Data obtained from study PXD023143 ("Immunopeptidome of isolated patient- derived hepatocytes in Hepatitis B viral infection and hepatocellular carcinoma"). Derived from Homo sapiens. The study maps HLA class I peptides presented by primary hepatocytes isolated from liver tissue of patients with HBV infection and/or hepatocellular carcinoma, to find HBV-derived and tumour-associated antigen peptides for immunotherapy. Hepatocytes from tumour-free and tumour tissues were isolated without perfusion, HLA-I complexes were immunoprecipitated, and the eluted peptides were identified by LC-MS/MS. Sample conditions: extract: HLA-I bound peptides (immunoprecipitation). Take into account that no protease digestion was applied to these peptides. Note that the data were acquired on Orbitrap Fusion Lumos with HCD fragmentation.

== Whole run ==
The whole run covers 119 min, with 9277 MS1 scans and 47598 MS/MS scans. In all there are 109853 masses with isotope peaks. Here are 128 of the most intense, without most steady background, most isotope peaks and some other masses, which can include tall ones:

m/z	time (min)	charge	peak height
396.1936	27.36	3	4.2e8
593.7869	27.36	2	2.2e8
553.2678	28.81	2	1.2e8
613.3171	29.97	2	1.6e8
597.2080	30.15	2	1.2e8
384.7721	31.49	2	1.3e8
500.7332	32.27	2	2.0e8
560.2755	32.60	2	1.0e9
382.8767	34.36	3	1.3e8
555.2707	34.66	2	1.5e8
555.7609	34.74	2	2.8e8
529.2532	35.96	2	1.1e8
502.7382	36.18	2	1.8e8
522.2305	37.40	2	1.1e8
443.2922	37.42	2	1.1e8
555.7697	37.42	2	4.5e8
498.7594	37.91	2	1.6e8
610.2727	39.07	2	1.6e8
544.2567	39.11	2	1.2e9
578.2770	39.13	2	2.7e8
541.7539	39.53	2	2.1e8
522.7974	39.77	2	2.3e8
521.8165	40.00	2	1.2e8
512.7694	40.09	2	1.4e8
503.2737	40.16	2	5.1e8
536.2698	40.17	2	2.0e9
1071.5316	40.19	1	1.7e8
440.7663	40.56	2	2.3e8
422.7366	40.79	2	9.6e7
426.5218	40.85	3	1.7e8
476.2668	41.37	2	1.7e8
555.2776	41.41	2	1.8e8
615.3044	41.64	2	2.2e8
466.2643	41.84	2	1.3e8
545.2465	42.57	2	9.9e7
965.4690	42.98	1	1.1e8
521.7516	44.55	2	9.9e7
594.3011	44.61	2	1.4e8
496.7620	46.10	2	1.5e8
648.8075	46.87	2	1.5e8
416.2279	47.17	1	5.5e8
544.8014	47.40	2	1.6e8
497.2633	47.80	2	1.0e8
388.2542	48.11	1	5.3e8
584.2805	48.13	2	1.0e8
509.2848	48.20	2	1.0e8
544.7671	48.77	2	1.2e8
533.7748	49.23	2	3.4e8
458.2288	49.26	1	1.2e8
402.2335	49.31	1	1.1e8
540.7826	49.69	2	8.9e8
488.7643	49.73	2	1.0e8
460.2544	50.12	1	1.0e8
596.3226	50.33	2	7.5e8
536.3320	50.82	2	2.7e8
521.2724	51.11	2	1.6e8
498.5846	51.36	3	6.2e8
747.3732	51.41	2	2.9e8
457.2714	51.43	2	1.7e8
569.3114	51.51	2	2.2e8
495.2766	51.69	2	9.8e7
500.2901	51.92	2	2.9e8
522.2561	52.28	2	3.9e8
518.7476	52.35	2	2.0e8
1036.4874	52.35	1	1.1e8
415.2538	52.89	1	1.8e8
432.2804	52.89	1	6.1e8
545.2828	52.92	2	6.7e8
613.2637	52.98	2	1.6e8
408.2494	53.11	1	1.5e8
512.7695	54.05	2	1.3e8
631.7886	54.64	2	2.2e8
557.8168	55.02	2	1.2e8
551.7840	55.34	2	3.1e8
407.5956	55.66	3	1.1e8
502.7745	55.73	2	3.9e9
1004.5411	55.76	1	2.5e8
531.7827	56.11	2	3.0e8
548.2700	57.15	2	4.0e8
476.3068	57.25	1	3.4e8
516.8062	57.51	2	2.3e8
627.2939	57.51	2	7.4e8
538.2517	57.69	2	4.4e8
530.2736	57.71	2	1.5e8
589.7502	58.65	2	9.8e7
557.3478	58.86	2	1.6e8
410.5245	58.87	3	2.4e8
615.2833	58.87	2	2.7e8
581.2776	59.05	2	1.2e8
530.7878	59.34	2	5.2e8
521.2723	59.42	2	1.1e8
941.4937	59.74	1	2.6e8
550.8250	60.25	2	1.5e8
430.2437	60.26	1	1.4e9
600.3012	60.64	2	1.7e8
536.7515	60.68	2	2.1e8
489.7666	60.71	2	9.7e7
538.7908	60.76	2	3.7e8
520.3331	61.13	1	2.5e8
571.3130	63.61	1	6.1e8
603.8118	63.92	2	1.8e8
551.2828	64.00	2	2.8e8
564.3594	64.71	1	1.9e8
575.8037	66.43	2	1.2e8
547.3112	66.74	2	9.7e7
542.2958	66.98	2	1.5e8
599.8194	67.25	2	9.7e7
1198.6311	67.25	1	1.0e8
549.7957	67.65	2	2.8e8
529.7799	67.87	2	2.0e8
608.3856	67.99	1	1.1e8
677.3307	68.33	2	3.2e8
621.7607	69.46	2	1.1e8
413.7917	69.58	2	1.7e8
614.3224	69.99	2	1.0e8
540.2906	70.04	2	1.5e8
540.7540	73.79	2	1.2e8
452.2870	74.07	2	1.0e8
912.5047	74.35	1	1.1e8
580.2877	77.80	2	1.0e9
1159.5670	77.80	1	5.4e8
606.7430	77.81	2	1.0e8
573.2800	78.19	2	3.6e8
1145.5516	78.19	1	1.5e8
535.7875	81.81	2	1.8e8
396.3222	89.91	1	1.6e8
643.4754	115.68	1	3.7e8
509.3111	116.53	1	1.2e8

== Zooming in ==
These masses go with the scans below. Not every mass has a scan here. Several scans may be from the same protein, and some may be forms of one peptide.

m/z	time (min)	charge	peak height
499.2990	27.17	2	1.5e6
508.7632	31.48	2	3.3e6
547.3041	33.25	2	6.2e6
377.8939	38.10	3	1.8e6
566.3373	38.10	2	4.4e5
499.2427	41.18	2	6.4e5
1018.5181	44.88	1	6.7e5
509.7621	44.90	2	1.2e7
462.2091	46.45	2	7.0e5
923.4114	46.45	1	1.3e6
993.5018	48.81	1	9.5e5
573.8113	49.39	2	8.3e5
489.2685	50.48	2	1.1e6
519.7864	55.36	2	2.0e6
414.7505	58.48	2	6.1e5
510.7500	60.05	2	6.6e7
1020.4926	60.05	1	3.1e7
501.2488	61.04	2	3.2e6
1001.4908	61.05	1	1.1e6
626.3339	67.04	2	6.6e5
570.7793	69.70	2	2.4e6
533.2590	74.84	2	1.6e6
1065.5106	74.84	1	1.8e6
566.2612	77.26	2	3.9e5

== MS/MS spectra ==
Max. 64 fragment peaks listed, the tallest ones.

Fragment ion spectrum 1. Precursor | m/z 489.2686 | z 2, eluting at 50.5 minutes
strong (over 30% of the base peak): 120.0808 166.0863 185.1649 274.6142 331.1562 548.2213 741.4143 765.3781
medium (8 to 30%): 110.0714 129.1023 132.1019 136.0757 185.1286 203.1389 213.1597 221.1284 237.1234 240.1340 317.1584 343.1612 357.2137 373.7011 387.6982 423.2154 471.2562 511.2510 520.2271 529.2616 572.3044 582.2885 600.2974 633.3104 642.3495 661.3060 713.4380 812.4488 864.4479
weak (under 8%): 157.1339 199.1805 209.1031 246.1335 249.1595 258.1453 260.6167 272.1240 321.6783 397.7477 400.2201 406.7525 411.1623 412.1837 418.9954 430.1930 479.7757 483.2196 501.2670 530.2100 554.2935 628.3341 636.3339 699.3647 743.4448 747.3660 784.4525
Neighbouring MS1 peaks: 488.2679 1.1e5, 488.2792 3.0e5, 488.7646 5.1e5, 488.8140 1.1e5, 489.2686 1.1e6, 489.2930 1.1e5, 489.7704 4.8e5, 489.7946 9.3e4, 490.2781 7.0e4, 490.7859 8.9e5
Peak identities:
y(1)+	166.0863
y(2)+	237.1234
y(6)+	636.3339
y(7)+	765.3781
y(8)+	864.4479
b(2)+	213.1597
b(6)+	642.3495
b(6)++	321.6783
b(7)+	741.4143
b(8)+	812.4488
y(7)-H2O+	747.3660
a(2)+	185.1649
a(8)+	784.4525
int GDV	272.1240
int GDVA	343.1612
int VEK	357.2137
int KGDV	400.2201
int EKGD	430.1930
F immonium	120.0808
Possible sequences: {"LVEKGDVAF": "99%"}

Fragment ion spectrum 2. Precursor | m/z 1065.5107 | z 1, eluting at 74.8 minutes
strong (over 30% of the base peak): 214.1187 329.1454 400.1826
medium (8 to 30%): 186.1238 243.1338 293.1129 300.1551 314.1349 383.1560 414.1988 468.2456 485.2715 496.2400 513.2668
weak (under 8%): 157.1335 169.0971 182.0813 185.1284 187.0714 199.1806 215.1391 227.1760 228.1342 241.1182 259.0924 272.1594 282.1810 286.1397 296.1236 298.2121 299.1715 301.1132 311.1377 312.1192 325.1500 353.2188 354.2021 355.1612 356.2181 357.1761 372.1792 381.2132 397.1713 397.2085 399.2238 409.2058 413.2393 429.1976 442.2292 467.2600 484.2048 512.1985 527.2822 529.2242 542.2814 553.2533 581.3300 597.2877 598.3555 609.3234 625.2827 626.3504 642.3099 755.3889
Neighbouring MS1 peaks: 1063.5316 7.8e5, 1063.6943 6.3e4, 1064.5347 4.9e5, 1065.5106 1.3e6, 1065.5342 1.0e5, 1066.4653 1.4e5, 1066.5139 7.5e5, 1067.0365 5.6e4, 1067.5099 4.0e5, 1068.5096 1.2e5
Peak identities:
y(1)+	182.0813
y(4)+	553.2533
b(2)+	214.1187
b(3)+	329.1454
b(4)+	400.1826
b(5)+	513.2668
b(6)+	626.3504
b(7)+	755.3889
y(2)-H2O+	293.1129
b(4)-NH3+	383.1560
b(5)-NH3+	496.2400
b(6)-NH3+	609.3234
a(2)+	186.1238
a(5)+	485.2715
a(6)+	598.3555
int AI-CO	157.1335
int AI	185.1284
int DA	187.0714
int IL-CO	199.1806
int LE-CO	215.1391
int IL	227.1760
int LE	243.1338
int EE	259.0924
int VDA	286.1397
int AIL	298.2121
int DAI	300.1551
int ILE	356.2181
int LEE	372.1792
int VDAI	399.2238
int DAIL	413.2393
Possible sequences: {"NVDAILEEY": "99%"}

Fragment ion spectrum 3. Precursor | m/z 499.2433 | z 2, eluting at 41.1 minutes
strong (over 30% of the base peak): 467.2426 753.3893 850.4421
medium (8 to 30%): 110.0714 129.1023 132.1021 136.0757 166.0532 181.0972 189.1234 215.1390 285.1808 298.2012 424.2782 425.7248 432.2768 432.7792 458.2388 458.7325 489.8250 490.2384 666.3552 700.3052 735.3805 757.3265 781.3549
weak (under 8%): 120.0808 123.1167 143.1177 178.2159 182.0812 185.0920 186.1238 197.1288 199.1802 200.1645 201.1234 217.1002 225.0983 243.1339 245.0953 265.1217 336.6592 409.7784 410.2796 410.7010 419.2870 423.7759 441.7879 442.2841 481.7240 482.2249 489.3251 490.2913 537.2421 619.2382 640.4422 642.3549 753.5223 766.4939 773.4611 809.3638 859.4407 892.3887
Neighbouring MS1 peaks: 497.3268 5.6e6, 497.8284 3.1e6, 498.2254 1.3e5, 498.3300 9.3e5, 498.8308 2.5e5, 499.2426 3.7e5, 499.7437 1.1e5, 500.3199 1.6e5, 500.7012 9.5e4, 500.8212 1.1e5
Peak identities:
y(1)+	132.1021
y(2)+	189.1234
y(6)+	666.3552
y(7)+	753.3893
y(8)+	850.4421
y(8)++	425.7248
b(2)+	245.0953
b(7)+	809.3638
y(7)-H2O+	735.3805
b(2)-CH4SO+	181.0972
a(2)+	217.1002
p-CH4SO++	467.2426
p-H2O++	490.2384
Y immonium	136.0757
Possible sequences: {"M(+15.99)PSSRAYGL": "90%"}

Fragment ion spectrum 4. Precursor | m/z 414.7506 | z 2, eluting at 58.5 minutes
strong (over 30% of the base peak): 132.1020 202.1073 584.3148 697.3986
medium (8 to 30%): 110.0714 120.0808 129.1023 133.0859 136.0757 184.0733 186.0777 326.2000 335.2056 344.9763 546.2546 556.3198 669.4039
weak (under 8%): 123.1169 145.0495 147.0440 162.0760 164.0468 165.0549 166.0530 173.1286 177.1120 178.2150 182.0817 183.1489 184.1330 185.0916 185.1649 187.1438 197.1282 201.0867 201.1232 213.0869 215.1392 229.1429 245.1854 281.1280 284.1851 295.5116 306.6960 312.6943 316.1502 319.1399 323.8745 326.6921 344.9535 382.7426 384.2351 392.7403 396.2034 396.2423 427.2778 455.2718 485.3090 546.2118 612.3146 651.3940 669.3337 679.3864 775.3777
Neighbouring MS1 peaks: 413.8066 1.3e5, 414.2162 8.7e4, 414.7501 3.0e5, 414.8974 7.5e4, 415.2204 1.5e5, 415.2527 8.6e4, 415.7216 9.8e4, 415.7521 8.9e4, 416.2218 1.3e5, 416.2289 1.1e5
Peak identities:
y(1)+	132.1020
y(2)+	245.1854
b(4)+	384.2351
b(5)+	455.2718
b(6)+	584.3148
b(7)+	697.3986
b(7)-H2O+	679.3864
a(5)+	427.2778
a(6)+	556.3198
a(7)+	669.4039
Possible sequences: {"GGLRAELL": "70%", "VQRAELL": "10%"}

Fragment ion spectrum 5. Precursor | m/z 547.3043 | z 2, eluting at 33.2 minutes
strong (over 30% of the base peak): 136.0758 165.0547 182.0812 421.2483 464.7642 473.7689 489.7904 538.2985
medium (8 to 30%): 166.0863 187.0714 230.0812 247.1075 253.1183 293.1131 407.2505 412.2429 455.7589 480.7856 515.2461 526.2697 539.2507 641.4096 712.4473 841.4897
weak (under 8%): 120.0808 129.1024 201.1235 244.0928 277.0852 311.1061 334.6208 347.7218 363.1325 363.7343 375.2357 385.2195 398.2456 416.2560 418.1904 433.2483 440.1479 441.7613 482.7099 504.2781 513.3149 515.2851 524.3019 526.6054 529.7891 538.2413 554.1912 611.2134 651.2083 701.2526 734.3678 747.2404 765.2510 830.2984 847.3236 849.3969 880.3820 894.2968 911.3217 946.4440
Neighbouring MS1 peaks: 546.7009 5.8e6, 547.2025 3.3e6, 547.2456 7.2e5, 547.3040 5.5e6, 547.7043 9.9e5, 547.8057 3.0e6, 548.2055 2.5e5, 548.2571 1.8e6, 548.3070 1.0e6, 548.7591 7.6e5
Peak identities:
y(1)+	166.0863
y(2)+	253.1183
y(7)++	433.2483
y(8)++	489.7904
b(3)+	385.2195
b(4)+	513.3149
b(5)+	641.4096
b(6)+	712.4473
b(7)+	841.4897
b(7)++	421.2483
b(8)++	464.7642
y(8)-H2O++	480.7856
b(6)-H2O++	347.7218
b(7)-H2O++	412.2429
b(8)-H2O++	455.7589
a(2)+	201.1235
p-H2O++	538.2985
F immonium	120.0808
Possible sequences: {"DLRKKAESF": "99%"}
Probably mixed in: M(+15.99)PDTEESRL, 2+, precursor 547.24. Ions: y(3)+ 375.2357, y(4)+ 504.2781, y(6)+ 734.3678, y(7)+ 849.3969, y(8)+ 946.4440

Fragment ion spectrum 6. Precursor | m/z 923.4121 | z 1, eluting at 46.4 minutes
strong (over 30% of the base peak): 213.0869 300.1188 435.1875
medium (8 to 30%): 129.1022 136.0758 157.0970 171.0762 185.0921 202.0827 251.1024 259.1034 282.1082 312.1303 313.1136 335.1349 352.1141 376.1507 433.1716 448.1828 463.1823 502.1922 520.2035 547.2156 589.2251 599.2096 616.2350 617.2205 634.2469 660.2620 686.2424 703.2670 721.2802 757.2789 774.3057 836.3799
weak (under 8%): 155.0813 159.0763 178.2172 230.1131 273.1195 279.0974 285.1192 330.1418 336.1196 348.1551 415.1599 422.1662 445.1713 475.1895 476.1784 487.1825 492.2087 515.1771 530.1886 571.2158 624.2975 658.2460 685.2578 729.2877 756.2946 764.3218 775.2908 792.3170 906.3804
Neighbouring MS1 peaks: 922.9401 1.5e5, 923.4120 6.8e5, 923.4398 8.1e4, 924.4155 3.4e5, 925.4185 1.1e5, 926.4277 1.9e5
Peak identities:
y(6)+	624.2975
y(8)+	836.3799
b(2)+	185.0921
b(3)+	300.1188
b(4)+	463.1823
b(5)+	520.2035
b(6)+	634.2469
b(7)+	721.2802
b(8)+	792.3170
b(4)-H2O+	445.1713
b(5)-H2O+	502.1922
b(6)-H2O+	616.2350
b(6)-NH3+	617.2205
b(7)-H2O+	703.2670
b(8)-H2O+	774.3057
b(8)-NH3+	775.2908
a(2)+	157.0970
a(4)+	435.1875
a(5)+	492.2087
a(8)+	764.3218
p-NH3+	906.3804
int SA	159.0763
int NS	202.0827
int PD	213.0869
int DY-CO	251.1024
int GNS	259.1034
int NSA	273.1195
int DY	279.0974
int GNSA	330.1418
int YGN	335.1349
int DYG	336.1196
int PDY	376.1507
int YGNS	422.1662
int PDYG	433.1716
int PDYGN	547.2156
Y immonium	136.0758
Possible sequences: {"SPDYGNSAL": "99%"}

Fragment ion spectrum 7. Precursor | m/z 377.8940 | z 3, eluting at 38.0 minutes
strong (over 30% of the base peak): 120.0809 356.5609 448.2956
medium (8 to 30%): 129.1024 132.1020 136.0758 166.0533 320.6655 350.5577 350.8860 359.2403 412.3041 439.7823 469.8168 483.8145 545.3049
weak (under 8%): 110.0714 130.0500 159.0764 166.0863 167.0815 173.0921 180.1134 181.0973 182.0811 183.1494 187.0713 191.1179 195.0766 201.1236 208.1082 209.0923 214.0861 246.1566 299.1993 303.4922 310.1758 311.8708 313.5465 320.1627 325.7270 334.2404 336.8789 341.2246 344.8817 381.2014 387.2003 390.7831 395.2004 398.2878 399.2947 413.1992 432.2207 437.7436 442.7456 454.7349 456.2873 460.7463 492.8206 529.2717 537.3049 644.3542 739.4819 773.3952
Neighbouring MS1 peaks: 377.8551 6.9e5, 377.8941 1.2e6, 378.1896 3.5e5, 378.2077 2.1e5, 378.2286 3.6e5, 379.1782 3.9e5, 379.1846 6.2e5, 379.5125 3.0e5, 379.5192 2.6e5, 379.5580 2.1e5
Peak identities:
y(1)+	166.0533
b(3)+	398.2878
b(5)++	334.2404
b(6)++	390.7831
b(7)++	448.2956
b(8)++	483.8145
y(2)-CH4SO+	173.0921
b(5)-NH3++	325.7270
b(7)-NH3++	439.7823
p-CH4SO+++	356.5609
Possible sequences: {"RLKIRIDAM(+15.99)": "99%"}

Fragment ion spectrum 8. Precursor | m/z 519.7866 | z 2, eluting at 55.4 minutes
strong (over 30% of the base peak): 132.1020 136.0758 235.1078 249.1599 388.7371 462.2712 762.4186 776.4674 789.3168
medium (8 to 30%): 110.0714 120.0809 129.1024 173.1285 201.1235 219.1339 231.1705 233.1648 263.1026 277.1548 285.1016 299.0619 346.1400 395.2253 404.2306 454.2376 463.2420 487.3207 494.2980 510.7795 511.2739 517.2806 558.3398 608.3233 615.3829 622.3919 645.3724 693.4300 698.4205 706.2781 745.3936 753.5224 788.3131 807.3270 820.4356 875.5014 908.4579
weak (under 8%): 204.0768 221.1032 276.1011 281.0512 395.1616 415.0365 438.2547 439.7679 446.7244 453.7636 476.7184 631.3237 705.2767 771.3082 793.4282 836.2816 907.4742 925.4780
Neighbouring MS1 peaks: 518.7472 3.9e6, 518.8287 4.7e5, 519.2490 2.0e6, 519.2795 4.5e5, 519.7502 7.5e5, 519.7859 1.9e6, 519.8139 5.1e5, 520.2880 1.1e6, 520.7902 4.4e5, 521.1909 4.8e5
Peak identities:
y(1)+	132.1020
y(4)+	487.3207
y(5)+	615.3829
y(6)+	762.4186
y(7)+	875.5014
y(7)++	438.2547
b(2)+	277.1548
b(6)+	793.4282
b(7)+	907.4742
b(7)++	454.2376
y(6)-CH4SO+	698.4205
y(6)-NH3+	745.3936
a(2)+	249.1599
p-H2O++	510.7795
p-NH3++	511.2739
int LM(+15.99)QK	517.2806
Y immonium	136.0758
Possible sequences: {"YLM(+15.99)QKLNL": "99%"}

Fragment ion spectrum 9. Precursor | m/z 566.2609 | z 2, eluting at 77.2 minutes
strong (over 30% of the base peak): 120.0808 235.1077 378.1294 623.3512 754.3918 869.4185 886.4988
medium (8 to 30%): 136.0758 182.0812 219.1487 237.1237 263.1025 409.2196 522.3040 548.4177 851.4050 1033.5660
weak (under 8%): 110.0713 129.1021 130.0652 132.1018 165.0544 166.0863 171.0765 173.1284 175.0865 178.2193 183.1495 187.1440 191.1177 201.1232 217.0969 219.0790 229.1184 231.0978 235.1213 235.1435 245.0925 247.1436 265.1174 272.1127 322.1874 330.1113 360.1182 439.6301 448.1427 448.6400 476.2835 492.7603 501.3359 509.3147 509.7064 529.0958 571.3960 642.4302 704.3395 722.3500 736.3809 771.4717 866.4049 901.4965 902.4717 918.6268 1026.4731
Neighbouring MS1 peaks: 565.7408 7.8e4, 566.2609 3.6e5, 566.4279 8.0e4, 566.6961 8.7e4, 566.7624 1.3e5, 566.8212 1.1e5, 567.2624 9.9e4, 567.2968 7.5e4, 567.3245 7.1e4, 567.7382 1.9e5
Peak identities:
y(1)+	166.0863
y(2)+	322.1874
y(3)+	409.2196
y(4)+	522.3040
y(5)+	623.3512
y(6)+	754.3918
y(7)+	869.4185
b(2)+	263.1025
b(3)+	378.1294
y(6)-H2O+	736.3809
y(7)-H2O+	851.4050
b(2)-H2O+	245.0925
b(3)-H2O+	360.1182
a(2)+	235.1077
int LS-CO	173.1284
int LS	201.1232
F immonium	120.0808
Possible sequences: {"DFDMTLSRF": "99%"}
Probably mixed in: VFDEAIRAVL, 2+, precursor 566.82. Ions: y(1)+ 132.1018, b(2)+ 247.1436, y(5)+ 571.3960, y(6)+ 642.4302, y(7)+ 771.4717, y(8)+ 886.4988, b(8)+ 902.4717, y(9)+ 1033.5660

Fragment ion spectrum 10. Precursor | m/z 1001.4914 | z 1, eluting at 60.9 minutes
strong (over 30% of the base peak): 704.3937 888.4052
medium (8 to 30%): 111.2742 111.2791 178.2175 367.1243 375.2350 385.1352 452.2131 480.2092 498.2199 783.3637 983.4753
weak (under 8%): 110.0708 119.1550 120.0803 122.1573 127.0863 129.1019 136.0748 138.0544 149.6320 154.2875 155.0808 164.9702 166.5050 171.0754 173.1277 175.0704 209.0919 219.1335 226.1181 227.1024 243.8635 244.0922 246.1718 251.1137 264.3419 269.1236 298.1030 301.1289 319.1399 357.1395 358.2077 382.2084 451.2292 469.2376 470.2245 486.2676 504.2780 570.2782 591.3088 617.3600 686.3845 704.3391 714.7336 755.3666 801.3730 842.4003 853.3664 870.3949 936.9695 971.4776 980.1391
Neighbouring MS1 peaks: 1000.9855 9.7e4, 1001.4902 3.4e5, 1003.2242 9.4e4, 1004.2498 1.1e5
Peak identities:
y(2)+	219.1335
y(3)+	375.2350
y(4)+	504.2780
y(5)+	617.3600
y(6)+	704.3937
b(3)+	298.1030
b(4)+	385.1352
b(5)+	498.2199
b(7)+	783.3637
b(8)+	870.3949
y(4)-H2O+	486.2676
y(6)-H2O+	686.3845
b(4)-H2O+	367.1243
b(5)-H2O+	480.2092
b(8)-NH3+	853.3664
a(2)+	155.0808
a(4)+	357.1395
a(5)+	470.2245
a(7)+	755.3666
a(8)+	842.4003
p-H2O+	983.4753
Possible sequences: {"(-17.03)-QADSLERSL": "99%"}

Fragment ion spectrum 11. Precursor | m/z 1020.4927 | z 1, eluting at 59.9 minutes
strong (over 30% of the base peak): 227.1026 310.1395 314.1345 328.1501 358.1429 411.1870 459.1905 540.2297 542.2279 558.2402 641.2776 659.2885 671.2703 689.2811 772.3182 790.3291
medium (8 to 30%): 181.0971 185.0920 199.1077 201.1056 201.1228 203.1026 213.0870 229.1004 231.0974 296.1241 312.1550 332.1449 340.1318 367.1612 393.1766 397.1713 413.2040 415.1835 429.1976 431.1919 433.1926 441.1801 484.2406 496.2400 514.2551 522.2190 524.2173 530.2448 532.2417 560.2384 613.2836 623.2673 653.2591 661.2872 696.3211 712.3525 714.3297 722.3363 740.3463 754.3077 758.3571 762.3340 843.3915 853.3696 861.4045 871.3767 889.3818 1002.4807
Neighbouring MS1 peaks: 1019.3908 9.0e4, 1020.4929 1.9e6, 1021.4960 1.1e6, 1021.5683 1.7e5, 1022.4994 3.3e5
Peak identities:
b(2)+	229.1004
b(3)+	358.1429
b(4)+	459.1905
b(5)+	560.2384
b(6)+	689.2811
b(7)+	790.3291
b(4)-H2O+	441.1801
b(5)-H2O+	542.2279
b(6)-H2O+	671.2703
b(7)-H2O+	772.3182
a(2)+	201.1056
a(5)+	532.2417
a(6)+	661.2872
a(7)+	762.3340
p-H2O+	1002.4807
int PET-H2O	310.1395
int ETT-H2O	314.1345
int PET	328.1501
int ETT	332.1449
int PETT	429.1976
int TTET	433.1926
int PETTE	558.2402
int PETTET	659.2885
Possible sequences: {"MPETTETVL": "99%"}

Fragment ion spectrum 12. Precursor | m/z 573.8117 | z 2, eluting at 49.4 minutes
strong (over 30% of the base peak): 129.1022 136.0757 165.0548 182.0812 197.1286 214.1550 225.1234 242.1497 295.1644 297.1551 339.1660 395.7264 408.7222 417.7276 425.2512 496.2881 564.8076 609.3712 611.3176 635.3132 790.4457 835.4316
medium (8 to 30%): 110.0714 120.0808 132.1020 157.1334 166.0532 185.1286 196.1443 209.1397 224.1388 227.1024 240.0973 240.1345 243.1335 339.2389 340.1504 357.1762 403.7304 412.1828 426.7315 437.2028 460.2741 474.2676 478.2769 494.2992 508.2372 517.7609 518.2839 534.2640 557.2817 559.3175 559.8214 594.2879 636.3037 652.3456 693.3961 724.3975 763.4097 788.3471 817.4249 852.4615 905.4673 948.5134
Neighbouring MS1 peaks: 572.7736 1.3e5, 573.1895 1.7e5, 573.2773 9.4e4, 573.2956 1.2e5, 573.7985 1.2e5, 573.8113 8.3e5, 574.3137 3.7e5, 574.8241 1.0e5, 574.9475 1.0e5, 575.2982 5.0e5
Peak identities:
y(1)+	182.0812
y(2)+	295.1644
y(4)+	494.2992
y(6)+	693.3961
y(7)+	790.4457
y(7)++	395.7264
y(8)+	905.4673
b(2)+	242.1497
b(3)+	357.1762
b(8)+	852.4615
b(8)++	426.7315
b(2)-H2O+	224.1388
b(2)-NH3+	225.1234
b(3)-H2O+	339.1660
b(3)-NH3+	340.1504
b(4)-NH3+	437.2028
b(5)-NH3+	508.2372
b(6)-H2O+	635.3132
b(6)-NH3+	636.3037
b(7)-H2O+	763.4097
b(8)-NH3+	835.4316
b(8)-H2O++	417.7276
b(9)-NH3+	948.5134
b(9)-H2O++	474.2676
a(2)+	214.1550
p-H2O++	564.8076
int AL-CO	157.1334
int AL	185.1286
int PAQ	297.1551
int DPAQ	412.1828
int PAQK	425.2512
int PAQKA	496.2881
int PAQKAL	609.3712
Y immonium	136.0757
Possible sequences: {"QLDPAQKALY": "99%"}

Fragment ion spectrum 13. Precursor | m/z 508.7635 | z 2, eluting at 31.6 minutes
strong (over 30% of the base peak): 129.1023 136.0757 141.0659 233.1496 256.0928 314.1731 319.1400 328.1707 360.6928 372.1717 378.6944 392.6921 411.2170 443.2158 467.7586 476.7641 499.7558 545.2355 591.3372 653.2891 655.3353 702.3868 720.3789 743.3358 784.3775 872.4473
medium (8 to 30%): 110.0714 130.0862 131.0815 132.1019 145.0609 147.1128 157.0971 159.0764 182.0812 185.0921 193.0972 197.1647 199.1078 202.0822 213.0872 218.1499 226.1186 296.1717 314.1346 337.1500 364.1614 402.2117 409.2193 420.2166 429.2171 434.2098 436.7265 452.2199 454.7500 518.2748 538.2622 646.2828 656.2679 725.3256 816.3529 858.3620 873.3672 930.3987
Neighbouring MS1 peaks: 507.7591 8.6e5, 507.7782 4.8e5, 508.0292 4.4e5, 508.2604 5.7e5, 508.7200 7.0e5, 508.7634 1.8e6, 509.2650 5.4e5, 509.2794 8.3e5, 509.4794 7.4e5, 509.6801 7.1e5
Peak identities:
y(1)+	132.1019
y(2)+	233.1496
b(4)+	518.2748
b(5)+	655.3353
b(5)++	328.1707
b(6)+	784.3775
b(6)++	392.6921
b(7)++	443.2158
b(2)-CH4SO+	185.0921
b(5)-CH4SO+	591.3372
b(6)-CH4SO+	720.3789
b(7)-H2O++	434.2098
p-CH4SO++	476.7641
p-H2O++	499.7558
H immonium	110.0714
Possible sequences: {"TM(+15.99)RLHETL": "98%"}

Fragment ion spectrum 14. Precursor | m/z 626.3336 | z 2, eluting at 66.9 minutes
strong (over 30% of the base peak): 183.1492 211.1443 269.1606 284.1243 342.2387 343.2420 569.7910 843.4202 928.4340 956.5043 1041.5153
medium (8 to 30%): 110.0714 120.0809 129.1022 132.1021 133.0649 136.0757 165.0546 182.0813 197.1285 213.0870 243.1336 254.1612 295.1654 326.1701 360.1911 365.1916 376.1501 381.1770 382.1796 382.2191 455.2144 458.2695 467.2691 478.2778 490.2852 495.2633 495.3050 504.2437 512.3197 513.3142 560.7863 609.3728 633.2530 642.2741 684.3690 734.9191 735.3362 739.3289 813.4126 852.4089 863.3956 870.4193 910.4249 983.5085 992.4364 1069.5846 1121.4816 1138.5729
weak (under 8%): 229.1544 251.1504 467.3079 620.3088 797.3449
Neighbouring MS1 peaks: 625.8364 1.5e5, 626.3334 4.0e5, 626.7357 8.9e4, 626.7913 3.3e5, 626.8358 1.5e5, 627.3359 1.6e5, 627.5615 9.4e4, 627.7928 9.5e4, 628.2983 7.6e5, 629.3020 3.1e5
Peak identities:
y(1)+	132.1021
y(2)+	269.1606
y(6)+	684.3690
y(7)+	813.4126
y(8)+	928.4340
y(9)+	1041.5153
y(10)+	1138.5729
y(10)++	569.7910
b(2)+	211.1443
b(8)+	870.4193
b(9)+	983.5085
b(10)++	560.7863
y(2)-H2O+	251.1504
y(8)-H2O+	910.4249
b(8)-H2O+	852.4089
a(2)+	183.1492
int PID	326.1701
int PIDE	455.2144
H immonium	110.0714
Possible sequences: {"LPIDESNTIHL": "99%"}
Probably mixed in: YPVPYDQEEL, 2+, precursor 626.79. Ions: b(3)+ 360.1911, b(5)+ 620.3088, b(6)+ 735.3362, b(7)+ 863.3956, b(8)+ 992.4364, b(9)+ 1121.4816

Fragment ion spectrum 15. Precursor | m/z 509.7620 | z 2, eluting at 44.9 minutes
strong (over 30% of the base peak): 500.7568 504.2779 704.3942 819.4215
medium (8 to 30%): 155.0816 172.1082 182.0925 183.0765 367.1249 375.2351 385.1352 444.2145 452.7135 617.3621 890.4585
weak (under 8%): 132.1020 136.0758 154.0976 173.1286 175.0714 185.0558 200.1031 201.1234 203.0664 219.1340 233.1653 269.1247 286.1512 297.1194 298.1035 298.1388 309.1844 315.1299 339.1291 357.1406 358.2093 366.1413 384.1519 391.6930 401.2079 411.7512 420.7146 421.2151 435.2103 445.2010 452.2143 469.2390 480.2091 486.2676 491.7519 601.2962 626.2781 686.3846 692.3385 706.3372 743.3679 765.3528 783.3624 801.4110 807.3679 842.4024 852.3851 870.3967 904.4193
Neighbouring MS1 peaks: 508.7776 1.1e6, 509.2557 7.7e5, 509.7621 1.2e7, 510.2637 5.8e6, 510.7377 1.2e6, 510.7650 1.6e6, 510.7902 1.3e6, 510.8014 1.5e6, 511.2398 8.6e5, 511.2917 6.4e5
Against scan 10, this peptide measures about 17.03 Da heavier. The peaks in common include scan 10's y(2)+, y(3)+, y(4)+, y(5)+ and y(6)+. Shifted by that mass: that scan's b(3)+ to 315.1299.
Peak identities:
y(1)+	132.1020
y(2)+	219.1340
y(3)+	375.2351
y(4)+	504.2779
y(5)+	617.3621
y(5)++	309.1844
y(6)+	704.3942
y(7)+	819.4215
y(8)+	890.4585
b(2)+	200.1031
b(3)+	315.1299
b(8)++	444.2145
y(2)-H2O+	201.1234
y(3)-NH3+	358.2093
y(4)-H2O+	486.2676
y(6)-H2O+	686.3846
y(7)-H2O+	801.4110
y(7)-H2O++	401.2079
b(2)-H2O+	182.0925
b(2)-NH3+	183.0765
b(3)-H2O+	297.1194
b(3)-NH3+	298.1035
b(4)-H2O+	384.1519
b(4)-NH3+	385.1352
b(6)-H2O+	626.2781
b(7)-NH3+	783.3624
b(7)-H2O++	391.6930
b(8)-NH3+	870.3967
b(8)-H2O++	435.2103
a(2)+	172.1082
p-H2O++	500.7568
int DS-CO	175.0714
int DS-H2O	185.0558
int DS	203.0664
int ER	286.1512
Possible sequences: {"QADSLERSL": "99%"}

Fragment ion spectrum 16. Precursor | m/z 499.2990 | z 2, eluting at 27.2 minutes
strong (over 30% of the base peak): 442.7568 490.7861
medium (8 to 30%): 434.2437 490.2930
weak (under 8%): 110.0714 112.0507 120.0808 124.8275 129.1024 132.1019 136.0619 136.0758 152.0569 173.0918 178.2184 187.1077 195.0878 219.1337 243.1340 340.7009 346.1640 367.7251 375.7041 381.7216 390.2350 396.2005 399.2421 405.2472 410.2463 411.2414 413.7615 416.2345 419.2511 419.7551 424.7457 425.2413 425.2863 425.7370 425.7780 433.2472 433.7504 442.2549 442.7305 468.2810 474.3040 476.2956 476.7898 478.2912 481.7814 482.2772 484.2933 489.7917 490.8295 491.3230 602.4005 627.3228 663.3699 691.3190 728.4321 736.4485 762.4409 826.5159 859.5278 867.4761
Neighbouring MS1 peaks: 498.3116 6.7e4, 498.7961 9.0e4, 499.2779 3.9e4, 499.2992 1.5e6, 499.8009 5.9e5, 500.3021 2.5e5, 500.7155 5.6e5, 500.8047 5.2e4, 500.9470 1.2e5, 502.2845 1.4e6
Peak identities:
y(1)+	132.1019
y(2)+	219.1337
y(4)+	474.3040
y(5)+	602.4005
b(3)+	396.2005
b(5)++	340.7009
b(6)++	390.2350
b(7)++	433.7504
b(5)-NH3+	663.3699
b(6)-NH3+	762.4409
b(6)-NH3++	381.7216
b(7)-H2O++	424.7457
b(7)-NH3++	425.2413
p-H2O++	490.2930
p-NH3++	490.7861
Possible sequences: {"(-17.03)-QQRKRVSL": "99%"}

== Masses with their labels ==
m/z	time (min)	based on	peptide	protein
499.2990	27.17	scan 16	(-17.03)-QQRKRVSL	NUMA1
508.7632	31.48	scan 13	TM(+15.99)RLHETL	NUMA1
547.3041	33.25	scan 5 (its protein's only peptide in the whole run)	DLRKKAESF	SHTN1 (rests on one peptide)
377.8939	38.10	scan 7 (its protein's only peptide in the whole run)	RLKIRIDAM(+15.99)	PGM1 (rests on one peptide)
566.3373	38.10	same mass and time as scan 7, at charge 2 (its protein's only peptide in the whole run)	RLKIRIDAM(+15.99)	PGM1 (rests on one peptide)
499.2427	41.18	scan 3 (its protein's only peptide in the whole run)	M(+15.99)PSSRAYGL	NCOA3 (rests on one peptide)
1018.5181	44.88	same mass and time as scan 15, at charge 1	QADSLERSL	NUMA1
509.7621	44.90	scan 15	QADSLERSL	NUMA1
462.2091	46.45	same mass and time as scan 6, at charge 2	SPDYGNSAL	NUMA1
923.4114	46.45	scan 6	SPDYGNSAL	NUMA1
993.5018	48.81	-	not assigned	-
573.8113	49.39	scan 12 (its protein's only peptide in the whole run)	QLDPAQKALY	ZNF382 (rests on one peptide)
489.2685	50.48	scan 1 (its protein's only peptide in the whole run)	LVEKGDVAF	TF (rests on one peptide)
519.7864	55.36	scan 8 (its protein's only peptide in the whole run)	YLM(+15.99)QKLNL	DUSP6 (rests on one peptide)
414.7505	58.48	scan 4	GGLRAELL (uncertain)	NUMA1, if the peptide is right
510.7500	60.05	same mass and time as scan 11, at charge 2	MPETTETVL	HLA-DPA1
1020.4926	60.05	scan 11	MPETTETVL	HLA-DPA1
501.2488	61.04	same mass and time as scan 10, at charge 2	(-17.03)-QADSLERSL	NUMA1
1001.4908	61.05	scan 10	(-17.03)-QADSLERSL	NUMA1
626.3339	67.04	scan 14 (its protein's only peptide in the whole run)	LPIDESNTIHL	NPRL2 (rests on one peptide)
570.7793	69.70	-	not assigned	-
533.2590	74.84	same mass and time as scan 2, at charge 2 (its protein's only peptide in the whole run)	NVDAILEEY	MORF4L2 (rests on one peptide)
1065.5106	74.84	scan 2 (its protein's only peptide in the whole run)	NVDAILEEY	MORF4L2 (rests on one peptide)
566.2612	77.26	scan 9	DFDMTLSRF	NT5C3A (or a close relative)

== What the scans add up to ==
- Scans 6, 10, 13, 15 and 16: 4 peptides of Nuclear mitotic apparatus protein 1 (NUMA1, Q14980). These scans cover residues 289-296, 1142-1150, 1862-1870 and 1985-1992 of its 2115 residues. Scan 4 may belong here too.